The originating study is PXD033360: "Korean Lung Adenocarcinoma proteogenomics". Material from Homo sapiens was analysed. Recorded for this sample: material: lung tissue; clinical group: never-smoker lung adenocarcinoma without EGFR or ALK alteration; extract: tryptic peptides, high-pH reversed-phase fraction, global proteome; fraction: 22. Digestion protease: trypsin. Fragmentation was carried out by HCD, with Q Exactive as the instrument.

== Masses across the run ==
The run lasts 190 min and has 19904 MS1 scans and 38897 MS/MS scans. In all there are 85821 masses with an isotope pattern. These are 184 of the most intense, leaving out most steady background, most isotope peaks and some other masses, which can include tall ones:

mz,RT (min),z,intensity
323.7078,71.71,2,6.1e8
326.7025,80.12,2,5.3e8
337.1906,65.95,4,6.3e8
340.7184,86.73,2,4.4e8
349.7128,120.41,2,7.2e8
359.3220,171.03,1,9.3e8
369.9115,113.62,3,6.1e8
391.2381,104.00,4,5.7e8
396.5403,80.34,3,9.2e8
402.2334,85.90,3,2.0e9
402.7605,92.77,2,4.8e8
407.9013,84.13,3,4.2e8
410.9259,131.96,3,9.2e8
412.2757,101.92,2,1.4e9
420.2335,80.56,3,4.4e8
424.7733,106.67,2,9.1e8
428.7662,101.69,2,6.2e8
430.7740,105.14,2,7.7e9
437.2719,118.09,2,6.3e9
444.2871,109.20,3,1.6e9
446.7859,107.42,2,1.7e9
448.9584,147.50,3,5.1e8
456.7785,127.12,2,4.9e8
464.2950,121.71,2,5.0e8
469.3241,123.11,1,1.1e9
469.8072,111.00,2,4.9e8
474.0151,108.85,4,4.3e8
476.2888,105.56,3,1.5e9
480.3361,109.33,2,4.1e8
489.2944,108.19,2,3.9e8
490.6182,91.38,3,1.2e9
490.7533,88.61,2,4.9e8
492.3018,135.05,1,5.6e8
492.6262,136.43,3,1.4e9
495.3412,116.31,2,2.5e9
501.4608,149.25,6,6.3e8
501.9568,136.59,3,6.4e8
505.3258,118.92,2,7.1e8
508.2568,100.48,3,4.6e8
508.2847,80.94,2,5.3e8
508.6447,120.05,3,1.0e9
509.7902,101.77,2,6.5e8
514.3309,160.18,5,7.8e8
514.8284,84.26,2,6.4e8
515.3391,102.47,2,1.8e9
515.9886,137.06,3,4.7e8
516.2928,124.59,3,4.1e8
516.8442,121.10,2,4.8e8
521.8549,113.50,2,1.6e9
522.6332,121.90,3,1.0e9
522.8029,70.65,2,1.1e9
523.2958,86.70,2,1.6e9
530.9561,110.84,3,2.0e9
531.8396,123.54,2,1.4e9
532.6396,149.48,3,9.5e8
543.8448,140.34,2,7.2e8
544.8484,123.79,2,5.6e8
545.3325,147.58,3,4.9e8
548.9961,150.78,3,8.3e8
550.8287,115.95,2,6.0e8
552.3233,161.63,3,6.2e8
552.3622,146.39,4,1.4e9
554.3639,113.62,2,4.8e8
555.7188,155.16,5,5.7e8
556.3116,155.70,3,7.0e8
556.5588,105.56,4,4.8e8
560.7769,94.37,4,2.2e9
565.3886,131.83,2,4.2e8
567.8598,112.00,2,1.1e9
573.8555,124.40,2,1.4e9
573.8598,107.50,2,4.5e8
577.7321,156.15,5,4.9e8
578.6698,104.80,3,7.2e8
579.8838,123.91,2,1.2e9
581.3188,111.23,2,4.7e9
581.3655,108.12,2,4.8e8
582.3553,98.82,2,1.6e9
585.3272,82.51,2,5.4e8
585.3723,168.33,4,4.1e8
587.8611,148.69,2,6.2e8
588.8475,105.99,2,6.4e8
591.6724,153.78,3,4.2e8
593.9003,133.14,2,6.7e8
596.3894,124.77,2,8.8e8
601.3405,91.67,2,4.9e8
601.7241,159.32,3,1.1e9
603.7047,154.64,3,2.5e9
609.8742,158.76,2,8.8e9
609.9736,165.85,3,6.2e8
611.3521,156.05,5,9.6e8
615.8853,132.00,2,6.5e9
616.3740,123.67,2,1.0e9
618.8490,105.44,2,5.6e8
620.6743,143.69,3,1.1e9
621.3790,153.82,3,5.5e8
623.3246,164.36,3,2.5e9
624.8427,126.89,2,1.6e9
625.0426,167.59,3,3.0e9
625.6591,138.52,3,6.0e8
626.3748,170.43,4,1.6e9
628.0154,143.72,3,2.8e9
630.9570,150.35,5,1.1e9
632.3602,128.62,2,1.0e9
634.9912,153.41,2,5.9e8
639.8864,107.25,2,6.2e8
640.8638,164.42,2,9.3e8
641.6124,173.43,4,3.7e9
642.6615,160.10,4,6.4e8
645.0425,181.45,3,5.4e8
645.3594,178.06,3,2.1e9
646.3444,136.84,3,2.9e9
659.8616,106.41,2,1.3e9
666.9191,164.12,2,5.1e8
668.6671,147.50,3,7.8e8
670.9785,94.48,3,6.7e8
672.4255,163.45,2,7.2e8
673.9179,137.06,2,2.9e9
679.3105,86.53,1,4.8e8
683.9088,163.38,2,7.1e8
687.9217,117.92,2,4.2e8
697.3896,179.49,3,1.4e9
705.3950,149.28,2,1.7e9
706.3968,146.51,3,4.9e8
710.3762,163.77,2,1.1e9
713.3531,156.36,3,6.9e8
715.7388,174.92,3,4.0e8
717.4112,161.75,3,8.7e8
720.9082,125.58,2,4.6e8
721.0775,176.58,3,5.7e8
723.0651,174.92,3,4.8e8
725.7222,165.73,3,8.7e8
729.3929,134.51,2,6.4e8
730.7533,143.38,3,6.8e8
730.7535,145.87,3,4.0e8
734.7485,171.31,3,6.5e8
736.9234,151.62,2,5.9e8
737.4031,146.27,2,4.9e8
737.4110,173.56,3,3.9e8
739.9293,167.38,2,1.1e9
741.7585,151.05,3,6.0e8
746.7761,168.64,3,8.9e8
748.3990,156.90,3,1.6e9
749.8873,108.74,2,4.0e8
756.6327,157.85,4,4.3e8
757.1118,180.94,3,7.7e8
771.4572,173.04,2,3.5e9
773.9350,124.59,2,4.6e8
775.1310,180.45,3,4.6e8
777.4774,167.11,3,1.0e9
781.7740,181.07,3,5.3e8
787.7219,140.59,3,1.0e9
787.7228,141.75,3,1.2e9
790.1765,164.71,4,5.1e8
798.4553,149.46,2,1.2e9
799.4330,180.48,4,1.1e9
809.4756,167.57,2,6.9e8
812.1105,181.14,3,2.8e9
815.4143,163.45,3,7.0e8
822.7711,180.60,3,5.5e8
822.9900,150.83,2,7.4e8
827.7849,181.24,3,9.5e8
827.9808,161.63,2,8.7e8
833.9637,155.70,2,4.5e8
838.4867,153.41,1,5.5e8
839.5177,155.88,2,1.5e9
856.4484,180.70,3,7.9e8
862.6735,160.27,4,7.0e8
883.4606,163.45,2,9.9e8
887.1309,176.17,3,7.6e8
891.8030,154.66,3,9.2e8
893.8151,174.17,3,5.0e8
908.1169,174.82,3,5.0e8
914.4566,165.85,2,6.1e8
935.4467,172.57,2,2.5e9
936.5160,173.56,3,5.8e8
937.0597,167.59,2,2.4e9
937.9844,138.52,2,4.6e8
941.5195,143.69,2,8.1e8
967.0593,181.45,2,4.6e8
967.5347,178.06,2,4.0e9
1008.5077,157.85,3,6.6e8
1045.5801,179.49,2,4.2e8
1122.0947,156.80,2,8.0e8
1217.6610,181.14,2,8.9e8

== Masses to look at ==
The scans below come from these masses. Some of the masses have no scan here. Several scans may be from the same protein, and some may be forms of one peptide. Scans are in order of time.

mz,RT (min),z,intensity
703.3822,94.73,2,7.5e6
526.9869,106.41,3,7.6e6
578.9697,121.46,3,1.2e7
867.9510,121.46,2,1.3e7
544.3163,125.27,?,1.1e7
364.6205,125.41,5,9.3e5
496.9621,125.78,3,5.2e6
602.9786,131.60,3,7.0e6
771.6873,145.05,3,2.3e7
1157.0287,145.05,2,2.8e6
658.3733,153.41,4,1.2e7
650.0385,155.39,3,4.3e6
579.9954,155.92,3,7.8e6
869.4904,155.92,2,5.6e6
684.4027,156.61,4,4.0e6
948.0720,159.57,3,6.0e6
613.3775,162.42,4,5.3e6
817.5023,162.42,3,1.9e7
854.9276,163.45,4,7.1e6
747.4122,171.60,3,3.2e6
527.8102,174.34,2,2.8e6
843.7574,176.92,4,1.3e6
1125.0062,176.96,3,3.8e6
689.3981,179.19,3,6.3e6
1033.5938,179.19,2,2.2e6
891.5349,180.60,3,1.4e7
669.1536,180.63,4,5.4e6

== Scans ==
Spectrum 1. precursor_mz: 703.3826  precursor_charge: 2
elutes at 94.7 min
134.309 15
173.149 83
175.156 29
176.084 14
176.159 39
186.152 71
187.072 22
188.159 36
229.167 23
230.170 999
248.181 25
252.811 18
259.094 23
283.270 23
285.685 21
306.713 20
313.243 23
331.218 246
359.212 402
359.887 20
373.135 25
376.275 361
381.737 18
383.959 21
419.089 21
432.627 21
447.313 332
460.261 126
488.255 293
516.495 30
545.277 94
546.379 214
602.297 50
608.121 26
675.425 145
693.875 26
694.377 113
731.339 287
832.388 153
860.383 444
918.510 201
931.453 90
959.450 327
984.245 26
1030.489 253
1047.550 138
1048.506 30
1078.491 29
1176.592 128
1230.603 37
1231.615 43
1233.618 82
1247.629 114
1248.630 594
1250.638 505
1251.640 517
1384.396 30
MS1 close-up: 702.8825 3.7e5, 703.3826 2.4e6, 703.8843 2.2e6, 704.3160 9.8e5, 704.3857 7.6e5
Explained peaks: 376.275 = y1 | 447.313 = y2 | 546.379 = y3 | 675.425 = y4 | 918.510 = y7 | 1047.550 = y8 | 359.212 = b1 | 488.255 = b2 | 545.277 = b3 | 602.297 = b4 | 731.339 = b5 | 860.383 = b6 | 959.450 = b7 | 1030.489 = b8 | 331.218 = a1 | 460.261 = a2 | 832.388 = a6 | 931.453 = a7 | 694.377 = p-H2O++ | 187.072 = internal-EG | 259.094 = internal-EE | 373.135 = internal-EGGE | 230.170 = whole tag
Putative IDs:
#1 [+229.1629]-EEGGEEVAK[+229.1629] 99%
From: Isoform 2 of Band 4.1-like protein 3 (EPB41L3, Q9Y2J2-2) (or a close relative)

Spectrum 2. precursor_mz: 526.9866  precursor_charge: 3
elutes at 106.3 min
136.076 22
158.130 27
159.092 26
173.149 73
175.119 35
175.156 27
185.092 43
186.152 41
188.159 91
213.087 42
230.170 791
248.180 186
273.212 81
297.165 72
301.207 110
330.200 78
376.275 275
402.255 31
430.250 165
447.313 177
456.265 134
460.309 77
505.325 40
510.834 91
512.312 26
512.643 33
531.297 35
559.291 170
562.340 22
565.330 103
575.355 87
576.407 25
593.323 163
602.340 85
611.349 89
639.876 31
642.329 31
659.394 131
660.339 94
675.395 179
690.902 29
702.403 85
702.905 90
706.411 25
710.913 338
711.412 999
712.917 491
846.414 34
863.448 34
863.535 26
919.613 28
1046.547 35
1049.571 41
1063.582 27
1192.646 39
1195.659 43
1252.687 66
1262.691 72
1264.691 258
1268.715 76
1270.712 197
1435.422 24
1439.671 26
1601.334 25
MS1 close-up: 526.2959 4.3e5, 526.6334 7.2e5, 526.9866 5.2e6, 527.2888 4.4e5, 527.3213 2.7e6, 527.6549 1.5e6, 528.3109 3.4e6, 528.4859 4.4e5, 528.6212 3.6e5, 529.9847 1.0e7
Explained peaks: 376.275 = y1 | 919.613 = y3 | 460.309 = y3++ | 510.834 = y4++ | 575.355 = y5++ | 639.876 = y6++ | 301.207 = b1 | 430.250 = b2 | 559.291 = b3 | 660.339 = b4 | 846.414 = b5 | 602.340 = b6++ | 642.329 = b4-H2O | 273.212 = a1 | 402.255 = a2 | 531.297 = a3 | 159.092 = imm W | 230.170 = whole tag
Putative IDs:
#1 [+229.1629]-AEETWK[+229.1629]K[+229.1629] 99%
From: Intermembrane lipid transfer protein VPS13C (VPS13C, Q709C8)

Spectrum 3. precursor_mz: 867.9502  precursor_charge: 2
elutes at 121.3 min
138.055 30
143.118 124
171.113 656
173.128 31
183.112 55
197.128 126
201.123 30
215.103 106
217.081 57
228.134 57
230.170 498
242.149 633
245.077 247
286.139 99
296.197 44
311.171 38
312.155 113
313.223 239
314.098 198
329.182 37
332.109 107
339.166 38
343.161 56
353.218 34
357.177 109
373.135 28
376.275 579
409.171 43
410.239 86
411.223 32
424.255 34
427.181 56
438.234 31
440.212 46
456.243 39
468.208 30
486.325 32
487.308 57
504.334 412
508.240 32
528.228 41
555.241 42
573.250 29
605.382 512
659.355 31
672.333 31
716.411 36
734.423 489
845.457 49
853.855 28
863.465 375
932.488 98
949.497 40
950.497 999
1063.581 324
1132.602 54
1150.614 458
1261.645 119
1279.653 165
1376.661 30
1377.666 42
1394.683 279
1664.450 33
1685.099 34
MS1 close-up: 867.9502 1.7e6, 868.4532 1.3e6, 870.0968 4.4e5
Explained peaks: 376.275 = y1 | 504.334 = y2 | 605.382 = y3 | 734.423 = y4 | 863.465 = y5 | 950.497 = y6 | 1063.581 = y7 | 1150.614 = y8 | 1279.653 = y9 | 1394.683 = y10 | 171.113 = b2 | 242.149 = b3 | 456.243 = b5 | 486.325 = y2-H2O | 487.308 = y2-NH3 | 716.411 = y4-H2O | 845.457 = y5-H2O | 932.488 = y6-H2O | 1132.602 = y8-H2O | 1261.645 = y9-H2O | 1376.661 = y10-H2O | 1377.666 = y10-NH3 | 438.234 = b5-H2O | 143.118 = a2 | 173.128 = internal-SL-CO | 183.112 = internal-SL-H2O | 201.123 = internal-SL | 215.103 = internal-VD | 217.081 = internal-ES | 228.134 = internal-GAV | 245.077 = internal-DE | 286.139 = internal-AVD | 314.098 = internal-DES-H2O | 332.109 = internal-DES | 343.161 = internal-GAVD | 230.170 = whole tag
Putative IDs:
#1 LGAVDESLSEETQK[+229.1629] 99%
From: ERO1-like protein alpha (ERO1A, Q96HE7)

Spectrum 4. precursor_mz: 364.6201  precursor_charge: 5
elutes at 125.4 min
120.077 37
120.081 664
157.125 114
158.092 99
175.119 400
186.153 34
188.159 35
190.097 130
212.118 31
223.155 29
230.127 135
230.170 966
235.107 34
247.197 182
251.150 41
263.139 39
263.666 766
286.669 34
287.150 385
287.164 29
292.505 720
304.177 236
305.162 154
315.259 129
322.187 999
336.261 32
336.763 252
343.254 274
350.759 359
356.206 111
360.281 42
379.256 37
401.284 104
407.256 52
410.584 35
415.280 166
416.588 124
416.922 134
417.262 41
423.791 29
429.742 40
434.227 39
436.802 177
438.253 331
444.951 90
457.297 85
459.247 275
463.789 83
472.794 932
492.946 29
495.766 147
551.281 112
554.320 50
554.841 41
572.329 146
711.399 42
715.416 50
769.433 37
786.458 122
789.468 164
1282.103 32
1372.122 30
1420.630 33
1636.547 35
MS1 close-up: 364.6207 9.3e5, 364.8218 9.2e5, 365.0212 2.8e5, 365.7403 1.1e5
Explained peaks: 175.119 = y1 | 322.187 = y2 | 459.247 = y3 | 230.127 = y3++ | 572.329 = y4 | 286.669 = y4++ | 438.253 = y6++ | 292.505 = y6+++ | 495.766 = y7++ | 492.946 = y9+++ | 343.254 = b1 | 350.759 = b2++ | 415.280 = b3++ | 472.794 = b4++ | 416.588 = b6+++ | 158.092 = y1-NH3 | 304.177 = y2-H2O | 305.162 = y2-NH3 | 554.320 = y4-H2O | 711.399 = y5-NH3 | 356.206 = y5-NH3++ | 429.742 = y6-NH3++ | 551.281 = y8-H2O++ | 463.789 = b4-H2O++ | 315.259 = a1 | 223.155 = internal-LH-CO | 251.150 = internal-LH | 417.262 = internal-FRL | 120.081 = imm F | 230.170 = whole tag | 416.922 = b6+++ isotope
Putative IDs:
#1 [+229.1629]-LK[+229.1629]EDFRLHFR 99%
From: ERO1-like protein alpha (ERO1A, Q96HE7)

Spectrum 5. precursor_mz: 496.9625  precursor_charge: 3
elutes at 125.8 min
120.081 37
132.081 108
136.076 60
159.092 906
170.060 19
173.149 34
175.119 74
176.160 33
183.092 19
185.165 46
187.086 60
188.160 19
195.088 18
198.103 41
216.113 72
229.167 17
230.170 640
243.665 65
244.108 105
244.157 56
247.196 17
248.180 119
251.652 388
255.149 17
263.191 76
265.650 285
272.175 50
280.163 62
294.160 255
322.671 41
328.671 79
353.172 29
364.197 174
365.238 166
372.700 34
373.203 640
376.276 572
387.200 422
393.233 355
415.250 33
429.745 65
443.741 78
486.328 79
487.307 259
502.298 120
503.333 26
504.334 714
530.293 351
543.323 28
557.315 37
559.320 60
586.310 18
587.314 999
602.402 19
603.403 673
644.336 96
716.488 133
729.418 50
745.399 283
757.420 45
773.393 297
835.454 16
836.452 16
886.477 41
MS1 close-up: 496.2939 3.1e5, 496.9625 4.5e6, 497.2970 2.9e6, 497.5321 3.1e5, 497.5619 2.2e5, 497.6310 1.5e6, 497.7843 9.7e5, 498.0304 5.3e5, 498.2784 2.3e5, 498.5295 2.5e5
Explained peaks: 376.276 = y1 | 504.334 = y2 | 603.403 = y3 | 716.488 = y4 | 393.233 = b1 | 530.293 = b2 | 265.650 = b2++ | 587.314 = b3 | 294.160 = b3++ | 773.393 = b4 | 387.200 = b4++ | 886.477 = b5 | 443.741 = b5++ | 487.307 = y2-NH3 | 244.157 = y2-NH3++ | 365.238 = a1 | 502.298 = a2 | 559.320 = a3 | 745.399 = a4 | 195.088 = internal-HG | 216.113 = internal-GW-CO | 244.108 = internal-GW | 136.076 = imm Y | 159.092 = imm W | 230.170 = whole tag
Putative IDs:
#1 [+229.1629]-YHGWIVQK[+229.1629] 99%
From: Glycolipid transfer protein (GLTP, Q9NZD2)

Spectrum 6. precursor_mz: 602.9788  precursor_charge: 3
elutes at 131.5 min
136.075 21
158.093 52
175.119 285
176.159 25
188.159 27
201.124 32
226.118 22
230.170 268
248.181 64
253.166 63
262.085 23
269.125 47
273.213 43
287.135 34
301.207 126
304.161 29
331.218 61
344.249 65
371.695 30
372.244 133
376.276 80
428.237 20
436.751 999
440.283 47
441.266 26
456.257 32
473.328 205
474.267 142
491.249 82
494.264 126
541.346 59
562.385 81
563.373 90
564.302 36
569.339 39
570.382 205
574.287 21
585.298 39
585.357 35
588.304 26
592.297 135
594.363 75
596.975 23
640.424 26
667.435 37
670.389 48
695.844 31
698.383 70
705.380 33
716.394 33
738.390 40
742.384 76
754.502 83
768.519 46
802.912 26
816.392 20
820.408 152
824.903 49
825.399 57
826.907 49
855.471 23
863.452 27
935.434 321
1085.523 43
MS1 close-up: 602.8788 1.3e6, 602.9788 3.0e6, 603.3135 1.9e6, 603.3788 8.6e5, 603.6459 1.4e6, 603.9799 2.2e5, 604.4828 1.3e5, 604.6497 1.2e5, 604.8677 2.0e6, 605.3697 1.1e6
Explained peaks: 175.119 = y1 | 304.161 = y2 | 474.267 = y4 | 436.751 = y7++ | 494.264 = y8++ | 331.218 = b1 | 491.249 = b2 | 592.297 = b3 | 705.380 = b4 | 820.408 = b5 | 935.434 = b6 | 695.844 = b10++ | 158.093 = y1-NH3 | 287.135 = y2-NH3 | 456.257 = y4-H2O | 585.298 = y5-H2O | 742.384 = y6-NH3 | 371.695 = y6-NH3++ | 855.471 = y7-NH3 | 428.237 = y7-NH3++ | 1085.523 = y9-NH3 | 574.287 = b3-H2O | 564.302 = a3 | 596.975 = p-H2O+++ | 262.085 = internal-C[+57.0215]T | 230.170 = whole tag
Putative IDs:
#1 [+229.1629]-TC[+57.0215]TLDDLREGIER 99%
From: Intermembrane lipid transfer protein VPS13C (VPS13C, Q709C8)

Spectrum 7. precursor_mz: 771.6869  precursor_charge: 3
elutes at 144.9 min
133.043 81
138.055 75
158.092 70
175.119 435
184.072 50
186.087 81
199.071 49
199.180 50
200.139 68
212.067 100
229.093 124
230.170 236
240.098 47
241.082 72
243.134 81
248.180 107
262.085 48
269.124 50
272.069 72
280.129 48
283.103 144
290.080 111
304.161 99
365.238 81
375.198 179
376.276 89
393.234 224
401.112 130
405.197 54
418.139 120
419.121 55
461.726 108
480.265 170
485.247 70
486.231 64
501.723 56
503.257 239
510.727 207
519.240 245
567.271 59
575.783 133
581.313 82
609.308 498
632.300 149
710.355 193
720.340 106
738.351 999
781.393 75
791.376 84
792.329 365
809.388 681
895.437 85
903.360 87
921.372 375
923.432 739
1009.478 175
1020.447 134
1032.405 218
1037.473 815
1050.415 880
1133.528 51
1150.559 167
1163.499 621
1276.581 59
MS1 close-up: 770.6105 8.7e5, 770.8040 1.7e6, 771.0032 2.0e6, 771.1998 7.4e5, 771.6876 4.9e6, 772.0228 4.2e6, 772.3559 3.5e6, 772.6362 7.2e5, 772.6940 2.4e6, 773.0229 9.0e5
Explained peaks: 175.119 = y1 | 304.161 = y2 | 375.198 = y3 | 503.257 = y4 | 632.300 = y5 | 792.329 = y6 | 921.372 = y7 | 1050.415 = y8 | 1163.499 = y9 | 1276.581 = y10 | 393.234 = b1 | 480.265 = b2 | 609.308 = b3 | 738.351 = b4 | 809.388 = b5 | 923.432 = b6 | 1037.473 = b7 | 1150.559 = b8 | 158.092 = y1-NH3 | 485.247 = y4-H2O | 486.231 = y4-NH3 | 903.360 = y7-H2O | 1032.405 = y8-H2O | 720.340 = b4-H2O | 791.376 = b5-H2O | 1020.447 = b7-NH3 | 1133.528 = b8-NH3 | 365.238 = a1 | 581.313 = a3 | 710.355 = a4 | 781.393 = a5 | 895.437 = a6 | 1009.478 = a7 | 186.087 = internal-AN | 229.093 = internal-NN | 243.134 = internal-IE | 262.085 = internal-EC[+57.0215]-CO | 272.069 = internal-EC[+57.0215]-H2O | 290.080 = internal-EC[+57.0215] | 401.112 = internal-EEC[+57.0215]-H2O | 418.139 = internal-C[+57.0215]EQ | 419.121 = internal-EEC[+57.0215] | 133.043 = imm C(cam) | 230.170 = whole tag
Putative IDs:
#1 [+229.1629]-YSEEANNLIEEC[+57.0215]EQAER 99%
From: ERO1-like protein alpha (ERO1A, Q96HE7)

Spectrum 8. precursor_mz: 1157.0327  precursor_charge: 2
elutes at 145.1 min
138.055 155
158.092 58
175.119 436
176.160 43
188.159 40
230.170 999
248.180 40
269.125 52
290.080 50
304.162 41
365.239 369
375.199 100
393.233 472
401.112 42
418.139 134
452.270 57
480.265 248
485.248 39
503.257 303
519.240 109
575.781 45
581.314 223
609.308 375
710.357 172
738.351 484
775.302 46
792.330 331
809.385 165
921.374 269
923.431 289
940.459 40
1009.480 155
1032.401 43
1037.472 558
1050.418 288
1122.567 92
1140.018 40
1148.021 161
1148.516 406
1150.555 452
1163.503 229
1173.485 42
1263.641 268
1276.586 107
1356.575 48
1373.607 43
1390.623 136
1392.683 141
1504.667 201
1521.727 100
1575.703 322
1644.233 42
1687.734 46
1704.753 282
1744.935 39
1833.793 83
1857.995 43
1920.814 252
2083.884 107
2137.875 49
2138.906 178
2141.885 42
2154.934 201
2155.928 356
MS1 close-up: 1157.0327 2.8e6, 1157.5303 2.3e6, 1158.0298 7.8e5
Same neutral mass as scan 7, in a different charge state and at about the same time. Recurring here: scan 7's y2, y3, y4, y6, y7, y8, y9 and y10.
Explained peaks: 175.119 = y1 | 304.162 = y2 | 375.199 = y3 | 503.257 = y4 | 792.330 = y6 | 921.374 = y7 | 1050.418 = y8 | 1163.503 = y9 | 1276.586 = y10 | 1390.623 = y11 | 1504.667 = y12 | 1575.703 = y13 | 1704.753 = y14 | 1833.793 = y15 | 1920.814 = y16 | 393.233 = b1 | 480.265 = b2 | 609.308 = b3 | 738.351 = b4 | 809.385 = b5 | 923.431 = b6 | 1037.472 = b7 | 1150.555 = b8 | 1263.641 = b9 | 1392.683 = b10 | 1521.727 = b11 | 158.092 = y1-NH3 | 485.248 = y4-H2O | 775.302 = y6-NH3 | 1032.401 = y8-H2O | 1373.607 = y11-NH3 | 1687.734 = y14-NH3 | 365.239 = a1 | 452.270 = a2 | 581.314 = a3 | 710.357 = a4 | 1009.480 = a7 | 1122.567 = a8 | 1148.021 = p-H2O++ | 1148.516 = p-NH3++ | 290.080 = internal-EC[+57.0215] | 418.139 = internal-C[+57.0215]EQ | 230.170 = whole tag
Putative IDs:
#1 [+229.1629]-YSEEANNLIEEC[+57.0215]EQAER 99%
From: ERO1-like protein alpha (ERO1A, Q96HE7)

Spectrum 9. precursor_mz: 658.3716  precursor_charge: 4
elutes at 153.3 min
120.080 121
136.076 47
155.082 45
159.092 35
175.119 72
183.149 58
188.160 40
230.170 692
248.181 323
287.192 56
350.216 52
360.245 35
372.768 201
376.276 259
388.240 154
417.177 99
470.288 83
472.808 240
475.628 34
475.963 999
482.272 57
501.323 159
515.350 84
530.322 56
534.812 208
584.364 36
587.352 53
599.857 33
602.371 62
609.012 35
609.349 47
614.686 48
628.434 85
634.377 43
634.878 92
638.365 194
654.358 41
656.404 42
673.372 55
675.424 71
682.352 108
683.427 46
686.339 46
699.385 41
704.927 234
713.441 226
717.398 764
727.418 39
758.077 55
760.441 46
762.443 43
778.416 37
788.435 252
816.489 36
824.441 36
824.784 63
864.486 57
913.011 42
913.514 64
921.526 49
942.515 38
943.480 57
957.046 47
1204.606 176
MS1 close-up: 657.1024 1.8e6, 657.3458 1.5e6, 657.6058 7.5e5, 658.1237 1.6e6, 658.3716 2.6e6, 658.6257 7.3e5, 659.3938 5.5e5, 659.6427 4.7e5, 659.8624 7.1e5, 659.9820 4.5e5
Explained peaks: -
Putative IDs: no peptide assigned

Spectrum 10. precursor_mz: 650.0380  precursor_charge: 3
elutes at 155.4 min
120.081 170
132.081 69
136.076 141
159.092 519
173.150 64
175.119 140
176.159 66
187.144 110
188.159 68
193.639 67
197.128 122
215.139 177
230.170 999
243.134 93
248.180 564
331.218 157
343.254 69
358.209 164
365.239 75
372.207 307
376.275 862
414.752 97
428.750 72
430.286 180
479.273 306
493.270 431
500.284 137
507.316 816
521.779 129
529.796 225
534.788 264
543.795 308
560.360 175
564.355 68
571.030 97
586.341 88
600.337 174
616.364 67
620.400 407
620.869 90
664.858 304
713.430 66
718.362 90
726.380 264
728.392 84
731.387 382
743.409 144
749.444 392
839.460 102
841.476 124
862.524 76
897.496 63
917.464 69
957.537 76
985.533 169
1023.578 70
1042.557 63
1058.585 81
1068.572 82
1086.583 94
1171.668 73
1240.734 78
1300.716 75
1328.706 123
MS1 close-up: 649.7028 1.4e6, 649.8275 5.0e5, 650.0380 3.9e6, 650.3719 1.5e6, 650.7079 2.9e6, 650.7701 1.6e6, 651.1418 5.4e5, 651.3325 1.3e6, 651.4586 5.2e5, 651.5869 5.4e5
Explained peaks: 376.275 = y1 | 507.316 = y2 | 620.400 = y3 | 749.444 = y4 | 862.524 = y5 | 193.639 = b1++ | 743.409 = b4 | 372.207 = b4++ | 428.750 = b5++ | 985.533 = b6 | 493.270 = b6++ | 1086.583 = b7 | 543.795 = b7++ | 600.337 = b8++ | 1328.706 = b9 | 664.858 = b9++ | 500.284 = b2-NH3 | 726.380 = b4-NH3 | 839.460 = b5-NH3 | 1068.572 = b7-H2O | 534.788 = b7-H2O++ | 957.537 = a6 | 1058.585 = a7 | 1300.716 = a9 | 187.144 = internal-TL-CO | 197.128 = internal-TL-H2O | 215.139 = internal-TL | 243.134 = internal-EL | 230.170 = whole tag
Putative IDs:
#1 [+229.1629]-RMPELETLEIMK[+229.1629] 99%
From: Pyruvate dehydrogenase phosphatase regulatory subunit, mitochondrial (PDPR, Q8NCN5)

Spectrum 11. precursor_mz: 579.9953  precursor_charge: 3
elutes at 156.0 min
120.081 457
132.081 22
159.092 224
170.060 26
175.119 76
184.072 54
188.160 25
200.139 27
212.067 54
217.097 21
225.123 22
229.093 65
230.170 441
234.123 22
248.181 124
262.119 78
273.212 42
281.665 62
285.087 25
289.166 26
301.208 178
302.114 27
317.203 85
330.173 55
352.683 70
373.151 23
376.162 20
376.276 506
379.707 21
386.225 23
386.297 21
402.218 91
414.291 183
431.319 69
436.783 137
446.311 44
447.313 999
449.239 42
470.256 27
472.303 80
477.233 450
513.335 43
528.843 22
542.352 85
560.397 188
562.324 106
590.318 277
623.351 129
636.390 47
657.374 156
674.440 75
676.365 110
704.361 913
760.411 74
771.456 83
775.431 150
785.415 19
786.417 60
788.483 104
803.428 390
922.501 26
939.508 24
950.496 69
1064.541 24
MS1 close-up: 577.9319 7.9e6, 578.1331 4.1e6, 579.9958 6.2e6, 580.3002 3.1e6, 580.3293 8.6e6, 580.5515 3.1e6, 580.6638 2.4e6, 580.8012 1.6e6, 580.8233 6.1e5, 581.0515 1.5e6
Explained peaks: 376.276 = y1 | 447.313 = y2 | 560.397 = y3 | 674.440 = y4 | 788.483 = y5 | 317.203 = b1 | 477.233 = b2 | 590.318 = b3 | 704.361 = b4 | 803.428 = b5 | 950.496 = b6 | 1064.541 = b7 | 771.456 = y5-NH3 | 785.415 = b5-H2O | 449.239 = a2 | 562.324 = a3 | 676.365 = a4 | 775.431 = a5 | 922.501 = a6 | 229.093 = internal-NN | 234.123 = internal-FN-CO | 262.119 = internal-FN | 376.162 = internal-FNN | 120.081 = imm F | 230.170 = whole tag
Putative IDs:
#1 [+229.1629]-SC[+57.0215]LNVFNNLAK[+229.1629] 99%
From: Intermembrane lipid transfer protein VPS13C (VPS13C, Q709C8)

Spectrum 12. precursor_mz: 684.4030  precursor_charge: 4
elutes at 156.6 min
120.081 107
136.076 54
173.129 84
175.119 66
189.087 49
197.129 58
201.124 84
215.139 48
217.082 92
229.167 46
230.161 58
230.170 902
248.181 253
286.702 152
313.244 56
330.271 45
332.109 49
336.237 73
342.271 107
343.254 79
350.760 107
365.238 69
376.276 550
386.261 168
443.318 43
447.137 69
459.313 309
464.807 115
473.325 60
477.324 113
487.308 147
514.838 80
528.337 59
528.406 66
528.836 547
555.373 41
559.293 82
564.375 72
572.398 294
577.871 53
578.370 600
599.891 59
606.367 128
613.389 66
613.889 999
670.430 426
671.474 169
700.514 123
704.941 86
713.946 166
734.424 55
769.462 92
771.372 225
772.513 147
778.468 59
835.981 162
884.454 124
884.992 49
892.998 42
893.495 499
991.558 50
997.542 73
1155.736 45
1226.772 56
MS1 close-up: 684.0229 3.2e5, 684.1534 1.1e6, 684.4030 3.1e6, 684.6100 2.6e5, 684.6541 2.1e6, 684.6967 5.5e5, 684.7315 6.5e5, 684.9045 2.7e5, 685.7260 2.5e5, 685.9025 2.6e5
Explained peaks: 376.276 = y1 | 343.254 = b1 | 700.514 = b2 | 350.760 = b2++ | 464.807 = b4++ | 528.836 = b5++ | 1155.736 = b6 | 578.370 = b6++ | 1226.772 = b7 | 613.889 = b7++ | 670.430 = b8++ | 713.946 = b9++ | 778.468 = b10++ | 835.981 = b11++ | 893.495 = b12++ | 459.313 = y2-CH4SO | 572.398 = y3-CH4SO | 772.513 = y5-CH4SO | 704.941 = b9-H2O++ | 769.462 = b10-H2O++ | 991.558 = b14-H2O++ | 173.129 = internal-LS-CO | 189.087 = internal-SE-CO | 197.129 = internal-LT-H2O | 201.124 = internal-LS | 215.139 = internal-LT | 217.082 = internal-SE | 332.109 = internal-SED | 447.137 = internal-SEDD | 230.170 = whole tag
Putative IDs:
#1 [+229.1629]-LK[+229.1629]PMQVALSEDDLTVLM[+15.9949]K[+229.1629] 90%
From: Intermembrane lipid transfer protein VPS13C (VPS13C, Q709C8)

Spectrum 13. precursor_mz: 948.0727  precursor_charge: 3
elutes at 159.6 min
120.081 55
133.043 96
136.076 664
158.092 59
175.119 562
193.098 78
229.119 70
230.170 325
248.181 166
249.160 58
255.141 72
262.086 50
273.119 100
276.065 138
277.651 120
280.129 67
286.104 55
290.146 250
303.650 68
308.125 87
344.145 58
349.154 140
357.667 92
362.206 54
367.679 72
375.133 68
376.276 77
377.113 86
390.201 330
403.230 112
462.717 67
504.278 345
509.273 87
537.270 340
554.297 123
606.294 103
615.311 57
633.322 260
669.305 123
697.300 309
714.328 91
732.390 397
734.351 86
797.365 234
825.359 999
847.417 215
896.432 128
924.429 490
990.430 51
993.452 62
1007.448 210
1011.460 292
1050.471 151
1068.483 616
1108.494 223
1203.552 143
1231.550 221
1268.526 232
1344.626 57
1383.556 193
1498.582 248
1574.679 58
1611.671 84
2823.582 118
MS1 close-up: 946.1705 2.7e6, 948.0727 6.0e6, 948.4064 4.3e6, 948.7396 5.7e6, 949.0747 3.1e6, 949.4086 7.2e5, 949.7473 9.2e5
Explained peaks: 175.119 = y1 | 290.146 = y2 | 403.230 = y3 | 504.278 = y4 | 633.322 = y5 | 732.390 = y6 | 847.417 = y7 | 1007.448 = y8 | 1108.494 = y9 | 1268.526 = y10 | 1383.556 = y11 | 1498.582 = y12 | 1611.671 = y13 | 390.201 = b1 | 537.270 = b2 | 697.300 = b3 | 825.359 = b4 | 924.429 = b5 | 1011.460 = b6 | 1068.483 = b7 | 1231.550 = b8 | 1344.626 = b9 | 1574.679 = b11 | 158.092 = y1-NH3 | 273.119 = y2-NH3 | 615.311 = y5-H2O | 990.430 = y8-NH3 | 993.452 = b6-H2O | 1050.471 = b7-H2O | 362.206 = a1 | 509.273 = a2 | 669.305 = a3 | 797.365 = a4 | 896.432 = a5 | 1203.552 = a8 | 229.119 = internal-LD | 262.086 = internal-C[+57.0215]T | 276.065 = internal-DC[+57.0215] | 308.125 = internal-SGY | 344.145 = internal-LDD | 375.133 = internal-C[+57.0215]DV | 377.113 = internal-DC[+57.0215]T | 120.081 = imm F | 133.043 = imm C(cam) | 136.076 = imm Y | 230.170 = whole tag
Putative IDs:
#1 [+229.1629]-C[+57.0215]FC[+57.0215]QVSGYLDDC[+57.0215]TC[+57.0215]DVETIDR 99%
From: ERO1-like protein alpha (ERO1A, Q96HE7)

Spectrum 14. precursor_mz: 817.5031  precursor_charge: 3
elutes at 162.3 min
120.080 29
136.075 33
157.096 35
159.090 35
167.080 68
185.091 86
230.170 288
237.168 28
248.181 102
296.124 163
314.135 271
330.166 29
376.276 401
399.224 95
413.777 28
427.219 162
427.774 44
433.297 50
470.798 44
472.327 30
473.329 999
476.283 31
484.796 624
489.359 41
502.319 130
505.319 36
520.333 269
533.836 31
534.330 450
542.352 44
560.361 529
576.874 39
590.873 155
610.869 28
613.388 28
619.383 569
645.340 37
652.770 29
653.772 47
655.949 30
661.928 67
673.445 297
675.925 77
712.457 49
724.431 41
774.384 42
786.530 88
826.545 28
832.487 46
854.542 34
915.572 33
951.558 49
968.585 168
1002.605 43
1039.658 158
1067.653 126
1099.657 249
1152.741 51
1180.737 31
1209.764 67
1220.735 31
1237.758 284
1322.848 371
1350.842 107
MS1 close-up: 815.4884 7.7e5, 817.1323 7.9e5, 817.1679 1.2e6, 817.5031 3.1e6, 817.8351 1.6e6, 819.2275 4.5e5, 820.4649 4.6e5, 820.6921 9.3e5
Explained peaks: 376.276 = y1 | 473.329 = y2 | 237.168 = y2++ | 560.361 = y3 | 673.445 = y4 | 786.530 = y5 | 915.572 = y6 | 1002.605 = y7 | 1099.657 = y8 | 854.542 = b6 | 427.774 = b6++ | 968.585 = b7 | 484.796 = b7++ | 1067.653 = b8 | 534.330 = b8++ | 1180.737 = b9 | 590.873 = b9++ | 1237.758 = b10 | 619.383 = b10++ | 1350.842 = b11 | 675.925 = b11++ | 832.487 = b14++ | 542.352 = y3-H2O | 724.431 = b5-NH3 | 951.558 = b7-NH3 | 476.283 = b7-NH3++ | 1220.735 = b10-NH3 | 610.869 = b10-NH3++ | 826.545 = a6 | 1039.658 = a8 | 1152.741 = a9 | 1209.764 = a10 | 1322.848 = a11 | 157.096 = internal-PS-CO | 167.080 = internal-PS-H2O | 185.091 = internal-PS | 296.124 = internal-PSE-H2O | 314.135 = internal-PSE | 330.166 = internal-SEI | 427.219 = internal-IPSE | 230.170 = whole tag
Putative IDs:
#1 [+229.1629]-RINAGLNVIGIPSEIISPK[+229.1629] as its M+1 isotope 99%
From: Pyruvate dehydrogenase phosphatase regulatory subunit, mitochondrial (PDPR, Q8NCN5)

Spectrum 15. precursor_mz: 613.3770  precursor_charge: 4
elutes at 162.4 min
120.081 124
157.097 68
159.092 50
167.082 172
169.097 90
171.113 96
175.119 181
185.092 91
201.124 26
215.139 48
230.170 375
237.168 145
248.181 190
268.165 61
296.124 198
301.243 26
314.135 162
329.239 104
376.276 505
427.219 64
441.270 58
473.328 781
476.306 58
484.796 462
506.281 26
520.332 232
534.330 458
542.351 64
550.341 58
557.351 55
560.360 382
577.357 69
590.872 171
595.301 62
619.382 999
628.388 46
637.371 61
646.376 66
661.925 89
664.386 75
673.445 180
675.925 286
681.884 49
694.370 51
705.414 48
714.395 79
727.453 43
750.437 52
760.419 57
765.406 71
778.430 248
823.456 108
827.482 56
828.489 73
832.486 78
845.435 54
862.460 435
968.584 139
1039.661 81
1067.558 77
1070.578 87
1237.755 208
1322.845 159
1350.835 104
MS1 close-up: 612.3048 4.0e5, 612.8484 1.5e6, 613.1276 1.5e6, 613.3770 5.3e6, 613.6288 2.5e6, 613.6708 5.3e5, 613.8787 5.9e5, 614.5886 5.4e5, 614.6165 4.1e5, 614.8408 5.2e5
Explained peaks: 376.276 = y1 | 473.328 = y2 | 237.168 = y2++ | 560.360 = y3 | 673.445 = y4 | 968.584 = b7 | 484.796 = b7++ | 534.330 = b8++ | 590.872 = b9++ | 1237.755 = b10 | 619.382 = b10++ | 1350.835 = b11 | 675.925 = b11++ | 832.486 = b14++ | 542.351 = y3-H2O | 1322.845 = a11 | 157.097 = internal-PS-CO | 167.082 = internal-PS-H2O | 171.113 = internal-GL | 185.092 = internal-PS | 201.124 = internal-IS | 268.165 = internal-GIP | 296.124 = internal-PSE-H2O | 314.135 = internal-PSE | 427.219 = internal-IPSE | 230.170 = whole tag
Putative IDs:
#1 [+229.1629]-RINAGLNVIGIPSEIISPK[+229.1629] as its M+1 isotope 99%
From: Pyruvate dehydrogenase phosphatase regulatory subunit, mitochondrial (PDPR, Q8NCN5)

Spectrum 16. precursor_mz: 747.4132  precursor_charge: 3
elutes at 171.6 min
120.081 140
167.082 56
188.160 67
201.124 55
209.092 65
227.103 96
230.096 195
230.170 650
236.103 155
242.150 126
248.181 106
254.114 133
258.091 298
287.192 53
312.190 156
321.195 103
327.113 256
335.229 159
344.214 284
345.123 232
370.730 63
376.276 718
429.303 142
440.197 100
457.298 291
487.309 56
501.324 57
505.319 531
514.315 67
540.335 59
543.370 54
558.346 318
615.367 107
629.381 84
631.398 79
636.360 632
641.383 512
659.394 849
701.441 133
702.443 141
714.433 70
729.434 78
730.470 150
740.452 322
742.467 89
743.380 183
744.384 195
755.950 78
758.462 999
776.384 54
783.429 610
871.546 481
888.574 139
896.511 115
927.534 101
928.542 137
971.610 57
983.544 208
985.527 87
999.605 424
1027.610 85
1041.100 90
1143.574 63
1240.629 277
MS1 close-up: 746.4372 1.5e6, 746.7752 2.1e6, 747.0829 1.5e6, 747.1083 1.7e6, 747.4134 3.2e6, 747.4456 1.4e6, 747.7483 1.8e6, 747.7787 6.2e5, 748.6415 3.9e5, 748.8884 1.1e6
Explained peaks: 376.276 = y1 | 505.319 = y2 | 636.360 = y3 | 783.429 = y4 | 896.511 = y5 | 983.544 = y6 | 1143.574 = y7 | 1240.629 = y8 | 344.214 = b1 | 457.298 = b2 | 558.346 = b3 | 659.394 = b4 | 758.462 = b5 | 871.546 = b6 | 999.605 = b7 | 487.309 = y2-H2O | 540.335 = b3-H2O | 641.383 = b4-H2O | 740.452 = b5-H2O | 429.303 = a2 | 631.398 = a4 | 730.470 = a5 | 971.610 = a7 | 201.124 = internal-TV | 230.096 = internal-PC[+57.0215]-CO | 242.150 = internal-LQ | 258.091 = internal-PC[+57.0215] | 327.113 = internal-PC[+57.0215]S-H2O | 345.123 = internal-PC[+57.0215]S | 120.081 = imm F | 230.170 = whole tag
Putative IDs:
#1 [+229.1629]-NITTVLQPC[+57.0215]SLFMEK[+229.1629] as its M+1 isotope 99%
From: Intermembrane lipid transfer protein VPS13C (VPS13C, Q709C8)

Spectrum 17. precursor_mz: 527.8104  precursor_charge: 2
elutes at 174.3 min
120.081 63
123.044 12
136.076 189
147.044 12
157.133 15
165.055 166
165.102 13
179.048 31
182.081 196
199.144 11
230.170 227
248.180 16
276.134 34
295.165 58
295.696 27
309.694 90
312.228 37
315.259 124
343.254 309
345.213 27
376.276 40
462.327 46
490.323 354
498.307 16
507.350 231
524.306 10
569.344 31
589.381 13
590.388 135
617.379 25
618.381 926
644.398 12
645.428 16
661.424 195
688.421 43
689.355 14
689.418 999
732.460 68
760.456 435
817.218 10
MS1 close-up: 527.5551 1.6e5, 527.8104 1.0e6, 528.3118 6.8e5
Explained peaks: 182.081 = y1 | 295.165 = y2 | 343.254 = b1 | 490.323 = b2 | 618.381 = b3 | 689.418 = b4 | 760.456 = b5 | 315.259 = a1 | 462.327 = a2 | 590.388 = a3 | 661.424 = a4 | 732.460 = a5 | 276.134 = internal-FQ | 120.081 = imm F | 136.076 = imm Y | 230.170 = whole tag
Putative IDs:
#1 [+229.1629]-IFQAALY 99%
From: Glycolipid transfer protein (GLTP, Q9NZD2)

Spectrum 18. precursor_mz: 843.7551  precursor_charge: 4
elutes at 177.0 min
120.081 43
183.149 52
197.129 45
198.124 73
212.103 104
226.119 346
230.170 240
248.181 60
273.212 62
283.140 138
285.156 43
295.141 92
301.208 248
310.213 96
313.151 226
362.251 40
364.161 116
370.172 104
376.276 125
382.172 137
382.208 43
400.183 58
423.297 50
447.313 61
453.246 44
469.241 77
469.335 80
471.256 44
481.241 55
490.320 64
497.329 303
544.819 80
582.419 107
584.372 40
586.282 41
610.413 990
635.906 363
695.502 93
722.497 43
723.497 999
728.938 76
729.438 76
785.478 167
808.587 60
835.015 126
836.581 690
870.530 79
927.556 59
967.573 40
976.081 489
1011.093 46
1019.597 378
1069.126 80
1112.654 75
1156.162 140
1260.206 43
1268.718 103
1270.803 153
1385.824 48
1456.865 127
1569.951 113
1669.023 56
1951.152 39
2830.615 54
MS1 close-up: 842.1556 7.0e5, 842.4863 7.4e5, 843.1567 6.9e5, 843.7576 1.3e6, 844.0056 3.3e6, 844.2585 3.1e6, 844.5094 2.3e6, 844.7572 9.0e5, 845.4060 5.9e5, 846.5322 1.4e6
Explained peaks: 376.276 = y1 | 490.320 = y2 | 1270.803 = y9 | 635.906 = y9++ | 1385.824 = y10 | 1456.865 = y11 | 728.938 = y11++ | 1569.951 = y12 | 785.478 = y12++ | 1669.023 = y13 | 835.015 = y13++ | 870.530 = y14++ | 927.556 = y15++ | 1951.152 = y16 | 976.081 = y16++ | 1019.597 = y17++ | 1069.126 = y18++ | 1112.654 = y19++ | 1156.162 = y20++ | 1268.718 = y22++ | 301.208 = b1 | 497.329 = b3 | 610.413 = b4 | 723.497 = b5 | 836.581 = b6 | 967.573 = y16-NH3++ | 1011.093 = y17-NH3++ | 1260.206 = y22-NH3++ | 273.212 = a1 | 469.335 = a3 | 582.419 = a4 | 695.502 = a5 | 808.587 = a6 | 197.129 = internal-PV | 198.124 = internal-PQ-CO | 212.103 = internal-PN | 226.119 = internal-PQ | 283.140 = internal-PNA | 285.156 = internal-NAV | 295.141 = internal-PQS-H2O | 310.213 = internal-PVI | 313.151 = internal-PQS | 370.172 = internal-SPNA | 382.208 = internal-PNAV | 400.183 = internal-PQSS | 423.297 = internal-PVII | 586.282 = internal-PQSSVS | 230.170 = whole tag | 729.438 = y11++ isotope
Putative IDs:
#1 [+229.1629]-APVIIIPQSSVSPNAVIADLGLIRVENK[+229.1629] 99%
From: Intermembrane lipid transfer protein VPS13C (VPS13C, Q709C8)

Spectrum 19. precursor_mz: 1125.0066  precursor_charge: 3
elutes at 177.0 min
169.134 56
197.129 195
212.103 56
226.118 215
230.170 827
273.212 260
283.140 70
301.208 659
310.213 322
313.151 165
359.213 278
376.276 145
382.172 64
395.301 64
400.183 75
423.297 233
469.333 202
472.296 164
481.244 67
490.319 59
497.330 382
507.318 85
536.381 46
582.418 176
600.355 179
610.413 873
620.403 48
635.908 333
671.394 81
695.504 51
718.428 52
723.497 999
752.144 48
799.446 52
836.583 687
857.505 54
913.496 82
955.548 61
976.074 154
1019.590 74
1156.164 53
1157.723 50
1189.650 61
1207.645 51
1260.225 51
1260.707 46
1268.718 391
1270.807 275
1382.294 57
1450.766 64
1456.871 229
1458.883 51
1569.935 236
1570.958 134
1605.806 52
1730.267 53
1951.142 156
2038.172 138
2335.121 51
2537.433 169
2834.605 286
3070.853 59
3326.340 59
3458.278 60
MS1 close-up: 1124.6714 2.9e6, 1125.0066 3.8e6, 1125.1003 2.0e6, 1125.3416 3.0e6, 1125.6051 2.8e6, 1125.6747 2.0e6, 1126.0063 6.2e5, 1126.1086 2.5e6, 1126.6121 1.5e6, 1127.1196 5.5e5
Explained peaks: 376.276 = y1 | 490.319 = y2 | 718.428 = y4 | 1157.723 = y8 | 1270.807 = y9 | 635.908 = y9++ | 1456.871 = y11 | 1951.142 = y16 | 976.074 = y16++ | 2038.172 = y17 | 1019.590 = y17++ | 1156.164 = y20++ | 1268.718 = y22++ | 301.208 = b1 | 497.330 = b3 | 610.413 = b4 | 723.497 = b5 | 836.583 = b6 | 857.505 = y5-NH3 | 273.212 = a1 | 469.333 = a3 | 582.418 = a4 | 695.504 = a5 | 169.134 = internal-PV-CO | 197.129 = internal-PV | 212.103 = internal-PN | 226.118 = internal-PQ | 283.140 = internal-PNA | 310.213 = internal-PVI | 313.151 = internal-PQS | 400.183 = internal-PQSS | 423.297 = internal-PVII | 536.381 = internal-PVIII | 230.170 = whole tag
Putative IDs:
#1 [+229.1629]-APVIIIPQSSVSPNAVIADLGLIRVENK[+229.1629] as its M+1 isotope 99%
From: Intermembrane lipid transfer protein VPS13C (VPS13C, Q709C8)

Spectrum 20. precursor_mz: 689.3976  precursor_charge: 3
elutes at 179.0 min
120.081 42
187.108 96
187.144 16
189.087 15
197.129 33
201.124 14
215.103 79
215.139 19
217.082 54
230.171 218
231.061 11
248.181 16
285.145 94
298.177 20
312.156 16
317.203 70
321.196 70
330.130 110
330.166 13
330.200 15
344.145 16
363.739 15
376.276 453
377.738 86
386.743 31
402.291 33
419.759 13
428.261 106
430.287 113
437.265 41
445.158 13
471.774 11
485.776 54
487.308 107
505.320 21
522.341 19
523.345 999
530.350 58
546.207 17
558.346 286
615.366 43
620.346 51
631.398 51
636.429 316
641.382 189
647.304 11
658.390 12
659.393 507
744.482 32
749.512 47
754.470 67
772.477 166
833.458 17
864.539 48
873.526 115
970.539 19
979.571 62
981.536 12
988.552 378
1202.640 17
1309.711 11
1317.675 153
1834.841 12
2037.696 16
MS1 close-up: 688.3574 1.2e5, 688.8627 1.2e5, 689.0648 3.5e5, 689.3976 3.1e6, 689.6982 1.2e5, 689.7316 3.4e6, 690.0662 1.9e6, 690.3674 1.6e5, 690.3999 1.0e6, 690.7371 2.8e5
Explained peaks: 376.276 = y1 | 523.345 = y2 | 636.429 = y3 | 749.512 = y4 | 864.539 = y5 | 979.571 = y6 | 317.203 = b1 | 430.287 = b2 | 487.308 = b3 | 558.346 = b4 | 659.393 = b5 | 772.477 = b6 | 873.526 = b7 | 988.552 = b8 | 1202.640 = b10 | 1317.675 = b11 | 641.382 = b5-H2O | 754.470 = b6-H2O | 970.539 = b8-H2O | 402.291 = a2 | 530.350 = a4 | 631.398 = a5 | 744.482 = a6 | 187.108 = internal-DV-CO | 187.144 = internal-TL-CO | 189.087 = internal-TD-CO | 197.129 = internal-TL-H2O | 215.103 = internal-DV | 215.139 = internal-TL | 217.082 = internal-TD | 231.061 = internal-DD | 312.156 = internal-LTD-H2O | 330.130 = internal-DVD | 330.166 = internal-LTD | 344.145 = internal-DDL | 445.158 = internal-DVDD | 120.081 = imm F | 230.171 = whole tag
Putative IDs:
#1 [+229.1629]-SIGATLTDVDDLIFK[+229.1629] 99%
From: Intermembrane lipid transfer protein VPS13C (VPS13C, Q709C8)

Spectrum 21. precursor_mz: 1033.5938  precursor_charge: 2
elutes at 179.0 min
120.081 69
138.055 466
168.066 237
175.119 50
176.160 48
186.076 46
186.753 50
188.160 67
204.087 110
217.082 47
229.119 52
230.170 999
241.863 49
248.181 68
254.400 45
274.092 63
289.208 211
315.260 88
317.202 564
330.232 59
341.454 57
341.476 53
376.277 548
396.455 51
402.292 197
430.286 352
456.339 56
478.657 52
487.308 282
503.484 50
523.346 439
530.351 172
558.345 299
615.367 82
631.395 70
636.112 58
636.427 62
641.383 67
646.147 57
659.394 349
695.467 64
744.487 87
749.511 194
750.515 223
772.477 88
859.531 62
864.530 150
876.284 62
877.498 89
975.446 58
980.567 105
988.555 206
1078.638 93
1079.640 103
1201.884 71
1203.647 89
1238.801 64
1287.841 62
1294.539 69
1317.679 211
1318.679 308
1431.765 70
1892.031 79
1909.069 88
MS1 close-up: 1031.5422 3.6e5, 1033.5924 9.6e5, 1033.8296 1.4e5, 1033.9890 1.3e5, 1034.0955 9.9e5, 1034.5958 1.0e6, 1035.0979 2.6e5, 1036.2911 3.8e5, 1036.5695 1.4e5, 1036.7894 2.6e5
Same neutral mass as scan 20, at another charge and at about the same time. The peaks in common include scan 20's b6, b8, b11, y1, y2, y3, y4 and y5.
Explained peaks: 376.277 = y1 | 523.346 = y2 | 636.427 = y3 | 749.511 = y4 | 864.530 = y5 | 1078.638 = y7 | 317.202 = b1 | 430.286 = b2 | 487.308 = b3 | 558.345 = b4 | 659.394 = b5 | 772.477 = b6 | 988.555 = b8 | 1317.679 = b11 | 641.383 = b5-H2O | 289.208 = a1 | 402.292 = a2 | 530.351 = a4 | 631.395 = a5 | 744.487 = a6 | 217.082 = internal-TD | 229.119 = internal-DL | 120.081 = imm F | 230.170 = whole tag | 1079.640 = y7 isotope | 1318.679 = b11 isotope
Putative IDs:
#1 [+229.1629]-SIGATLTDVDDLIFK[+229.1629] 99%
From: Intermembrane lipid transfer protein VPS13C (VPS13C, Q709C8)

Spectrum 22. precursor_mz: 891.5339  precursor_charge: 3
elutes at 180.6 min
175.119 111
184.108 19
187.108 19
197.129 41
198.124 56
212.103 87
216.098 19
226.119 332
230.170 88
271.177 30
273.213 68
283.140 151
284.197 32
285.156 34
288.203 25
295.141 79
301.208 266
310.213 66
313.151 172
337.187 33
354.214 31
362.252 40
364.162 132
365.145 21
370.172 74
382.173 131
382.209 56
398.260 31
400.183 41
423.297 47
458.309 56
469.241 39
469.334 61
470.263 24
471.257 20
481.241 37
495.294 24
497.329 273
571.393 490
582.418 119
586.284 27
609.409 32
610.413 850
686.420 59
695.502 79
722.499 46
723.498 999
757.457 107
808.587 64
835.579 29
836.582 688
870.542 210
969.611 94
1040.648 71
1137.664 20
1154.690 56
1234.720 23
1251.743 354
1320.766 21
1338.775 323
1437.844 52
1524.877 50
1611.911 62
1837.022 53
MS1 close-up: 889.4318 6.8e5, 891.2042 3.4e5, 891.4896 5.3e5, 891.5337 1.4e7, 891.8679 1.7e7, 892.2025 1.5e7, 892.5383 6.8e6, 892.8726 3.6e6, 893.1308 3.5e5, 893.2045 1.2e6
Compared with scan 18, this peptide measures about 699.41 Da lighter. Shared peaks include that scan's b1, b3, b4, b5 and b6. Moved by the same mass: that scan's y9 to 571.393 (y5 here), y10 to 686.420 (y6 here), y11 to 757.457 (y7 here), y12 to 870.542 (y8 here), y13 to 969.611 (y9 here).
Explained peaks: 175.119 = y1 | 288.203 = y2 | 458.309 = y4 | 571.393 = y5 | 686.420 = y6 | 757.457 = y7 | 870.542 = y8 | 969.611 = y9 | 1040.648 = y10 | 1154.690 = y11 | 1251.743 = y12 | 1338.775 = y13 | 1437.844 = y14 | 1524.877 = y15 | 1611.911 = y16 | 1837.022 = y18 | 301.208 = b1 | 398.260 = b2 | 497.329 = b3 | 610.413 = b4 | 723.498 = b5 | 836.582 = b6 | 271.177 = y2-NH3 | 1137.664 = y11-NH3 | 1234.720 = y12-NH3 | 1320.766 = y13-H2O | 273.213 = a1 | 469.334 = a3 | 582.418 = a4 | 695.502 = a5 | 808.587 = a6 | 184.108 = internal-PN-CO | 187.108 = internal-SV | 197.129 = internal-PV | 198.124 = internal-PQ-CO | 212.103 = internal-PN | 216.098 = internal-QS | 226.119 = internal-PQ | 283.140 = internal-PNA | 284.197 = internal-AVI | 285.156 = internal-NAV | 295.141 = internal-PQS-H2O | 310.213 = internal-PVI | 313.151 = internal-PQS | 370.172 = internal-SPNA | 382.209 = internal-PNAV | 400.183 = internal-PQSS | 423.297 = internal-PVII | 495.294 = internal-PNAVI | 586.284 = internal-PQSSVS | 230.170 = whole tag
Putative IDs:
#1 [+229.1629]-APVIIIPQSSVSPNAVIADLGLIR 99%
From: Intermembrane lipid transfer protein VPS13C (VPS13C, Q709C8)

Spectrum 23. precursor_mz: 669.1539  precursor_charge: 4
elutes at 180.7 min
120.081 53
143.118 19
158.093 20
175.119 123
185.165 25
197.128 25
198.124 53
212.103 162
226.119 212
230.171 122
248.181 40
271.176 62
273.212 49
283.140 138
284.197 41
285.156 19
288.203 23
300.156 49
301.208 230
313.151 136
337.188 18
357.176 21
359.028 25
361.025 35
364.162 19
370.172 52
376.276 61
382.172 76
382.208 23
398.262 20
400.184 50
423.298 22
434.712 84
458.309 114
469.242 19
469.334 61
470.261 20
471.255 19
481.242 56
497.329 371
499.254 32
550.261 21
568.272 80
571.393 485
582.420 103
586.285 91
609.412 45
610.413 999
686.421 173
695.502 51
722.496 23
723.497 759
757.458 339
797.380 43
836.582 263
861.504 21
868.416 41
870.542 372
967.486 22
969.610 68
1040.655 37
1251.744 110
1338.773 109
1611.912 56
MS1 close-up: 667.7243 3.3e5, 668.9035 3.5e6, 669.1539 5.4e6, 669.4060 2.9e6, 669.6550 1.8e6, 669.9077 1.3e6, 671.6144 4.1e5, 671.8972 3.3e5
Explained peaks: 175.119 = y1 | 288.203 = y2 | 458.309 = y4 | 571.393 = y5 | 686.421 = y6 | 757.458 = y7 | 870.542 = y8 | 969.610 = y9 | 1040.655 = y10 | 1251.744 = y12 | 1338.773 = y13 | 1611.912 = y16 | 301.208 = b1 | 398.262 = b2 | 497.329 = b3 | 610.413 = b4 | 723.497 = b5 | 836.582 = b6 | 158.093 = y1-NH3 | 271.176 = y2-NH3 | 273.212 = a1 | 469.334 = a3 | 582.420 = a4 | 695.502 = a5 | 197.128 = internal-PV | 198.124 = internal-PQ-CO | 212.103 = internal-PN | 226.119 = internal-PQ | 283.140 = internal-PNA | 284.197 = internal-AVI | 285.156 = internal-NAV | 300.156 = internal-IAD | 313.151 = internal-PQS | 357.176 = internal-ADLG | 370.172 = internal-SPNA | 382.208 = internal-PNAV | 400.184 = internal-PQSS | 423.298 = internal-PVII | 499.254 = internal-PQSSV | 586.285 = internal-PQSSVS | 230.171 = whole tag
Putative IDs:
#1 [+229.1629]-APVIIIPQSSVSPNAVIADLGLIR as its M+1 isotope 99%
From: Intermembrane lipid transfer protein VPS13C (VPS13C, Q709C8)

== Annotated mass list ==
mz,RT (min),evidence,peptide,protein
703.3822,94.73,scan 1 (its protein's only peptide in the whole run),[+229.1629]-EEGGEEVAK[+229.1629],EPB41L3 (or a close relative) (rests on one peptide)
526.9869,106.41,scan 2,[+229.1629]-AEETWK[+229.1629]K[+229.1629],VPS13C
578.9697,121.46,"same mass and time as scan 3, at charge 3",LGAVDESLSEETQK[+229.1629],ERO1A
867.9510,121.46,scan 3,LGAVDESLSEETQK[+229.1629],ERO1A
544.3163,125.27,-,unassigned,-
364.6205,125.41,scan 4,[+229.1629]-LK[+229.1629]EDFRLHFR,ERO1A
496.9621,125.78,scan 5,[+229.1629]-YHGWIVQK[+229.1629],GLTP
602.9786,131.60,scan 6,[+229.1629]-TC[+57.0215]TLDDLREGIER,VPS13C
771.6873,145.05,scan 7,[+229.1629]-YSEEANNLIEEC[+57.0215]EQAER,ERO1A
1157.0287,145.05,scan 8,[+229.1629]-YSEEANNLIEEC[+57.0215]EQAER,ERO1A
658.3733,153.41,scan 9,unassigned,-
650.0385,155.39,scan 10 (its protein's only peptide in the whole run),[+229.1629]-RMPELETLEIMK[+229.1629],PDPR (rests on one peptide)
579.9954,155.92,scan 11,[+229.1629]-SC[+57.0215]LNVFNNLAK[+229.1629],VPS13C
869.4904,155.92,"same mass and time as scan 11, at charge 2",[+229.1629]-SC[+57.0215]LNVFNNLAK[+229.1629],VPS13C
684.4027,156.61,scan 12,[+229.1629]-LK[+229.1629]PMQVALSEDDLTVLM[+15.9949]K[+229.1629],VPS13C
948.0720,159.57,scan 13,[+229.1629]-C[+57.0215]FC[+57.0215]QVSGYLDDC[+57.0215]TC[+57.0215]DVETIDR,ERO1A
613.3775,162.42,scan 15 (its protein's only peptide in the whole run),[+229.1629]-RINAGLNVIGIPSEIISPK[+229.1629] as its M+1 isotope,PDPR (rests on one peptide)
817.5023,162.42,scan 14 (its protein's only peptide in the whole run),[+229.1629]-RINAGLNVIGIPSEIISPK[+229.1629] as its M+1 isotope,PDPR (rests on one peptide)
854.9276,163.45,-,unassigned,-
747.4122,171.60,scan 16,[+229.1629]-NITTVLQPC[+57.0215]SLFMEK[+229.1629] as its M+1 isotope,VPS13C
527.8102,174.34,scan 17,[+229.1629]-IFQAALY,GLTP
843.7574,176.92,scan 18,[+229.1629]-APVIIIPQSSVSPNAVIADLGLIRVENK[+229.1629],VPS13C
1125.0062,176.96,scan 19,[+229.1629]-APVIIIPQSSVSPNAVIADLGLIRVENK[+229.1629] as its M+1 isotope,VPS13C
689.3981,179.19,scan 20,[+229.1629]-SIGATLTDVDDLIFK[+229.1629],VPS13C
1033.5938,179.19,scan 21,[+229.1629]-SIGATLTDVDDLIFK[+229.1629],VPS13C
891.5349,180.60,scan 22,[+229.1629]-APVIIIPQSSVSPNAVIADLGLIR,VPS13C
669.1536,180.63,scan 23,[+229.1629]-APVIIIPQSSVSPNAVIADLGLIR as its M+1 isotope,VPS13C

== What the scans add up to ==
- Scans 2, 6, 11, 12, 16, 18, 19, 20, 21, 22 and 23: 8 peptides of Intermembrane lipid transfer protein VPS13C (VPS13C, Q709C8). These scans cover residues 763-769, 1762-1789, 1863-1880, 1997-2009, 2169-2183, 2394-2404 and 3367-3381 of its 3753 residues.
- Scans 3, 4, 7, 8 and 13: 4 peptides of ERO1-like protein alpha (ERO1A, Q96HE7). These scans cover residues 35-55, 120-150 and 374-383 of its 468 residues.
- Scans 5 and 17: 2 peptides of Glycolipid transfer protein (GLTP, Q9NZD2). These scans cover residues 139-153 of its 209 residues.
- Scans 10, 14 and 15: 2 peptides of Pyruvate dehydrogenase phosphatase regulatory subunit, mitochondrial (PDPR, Q8NCN5). These scans cover residues 142-160 and 342-353 of its 879 residues.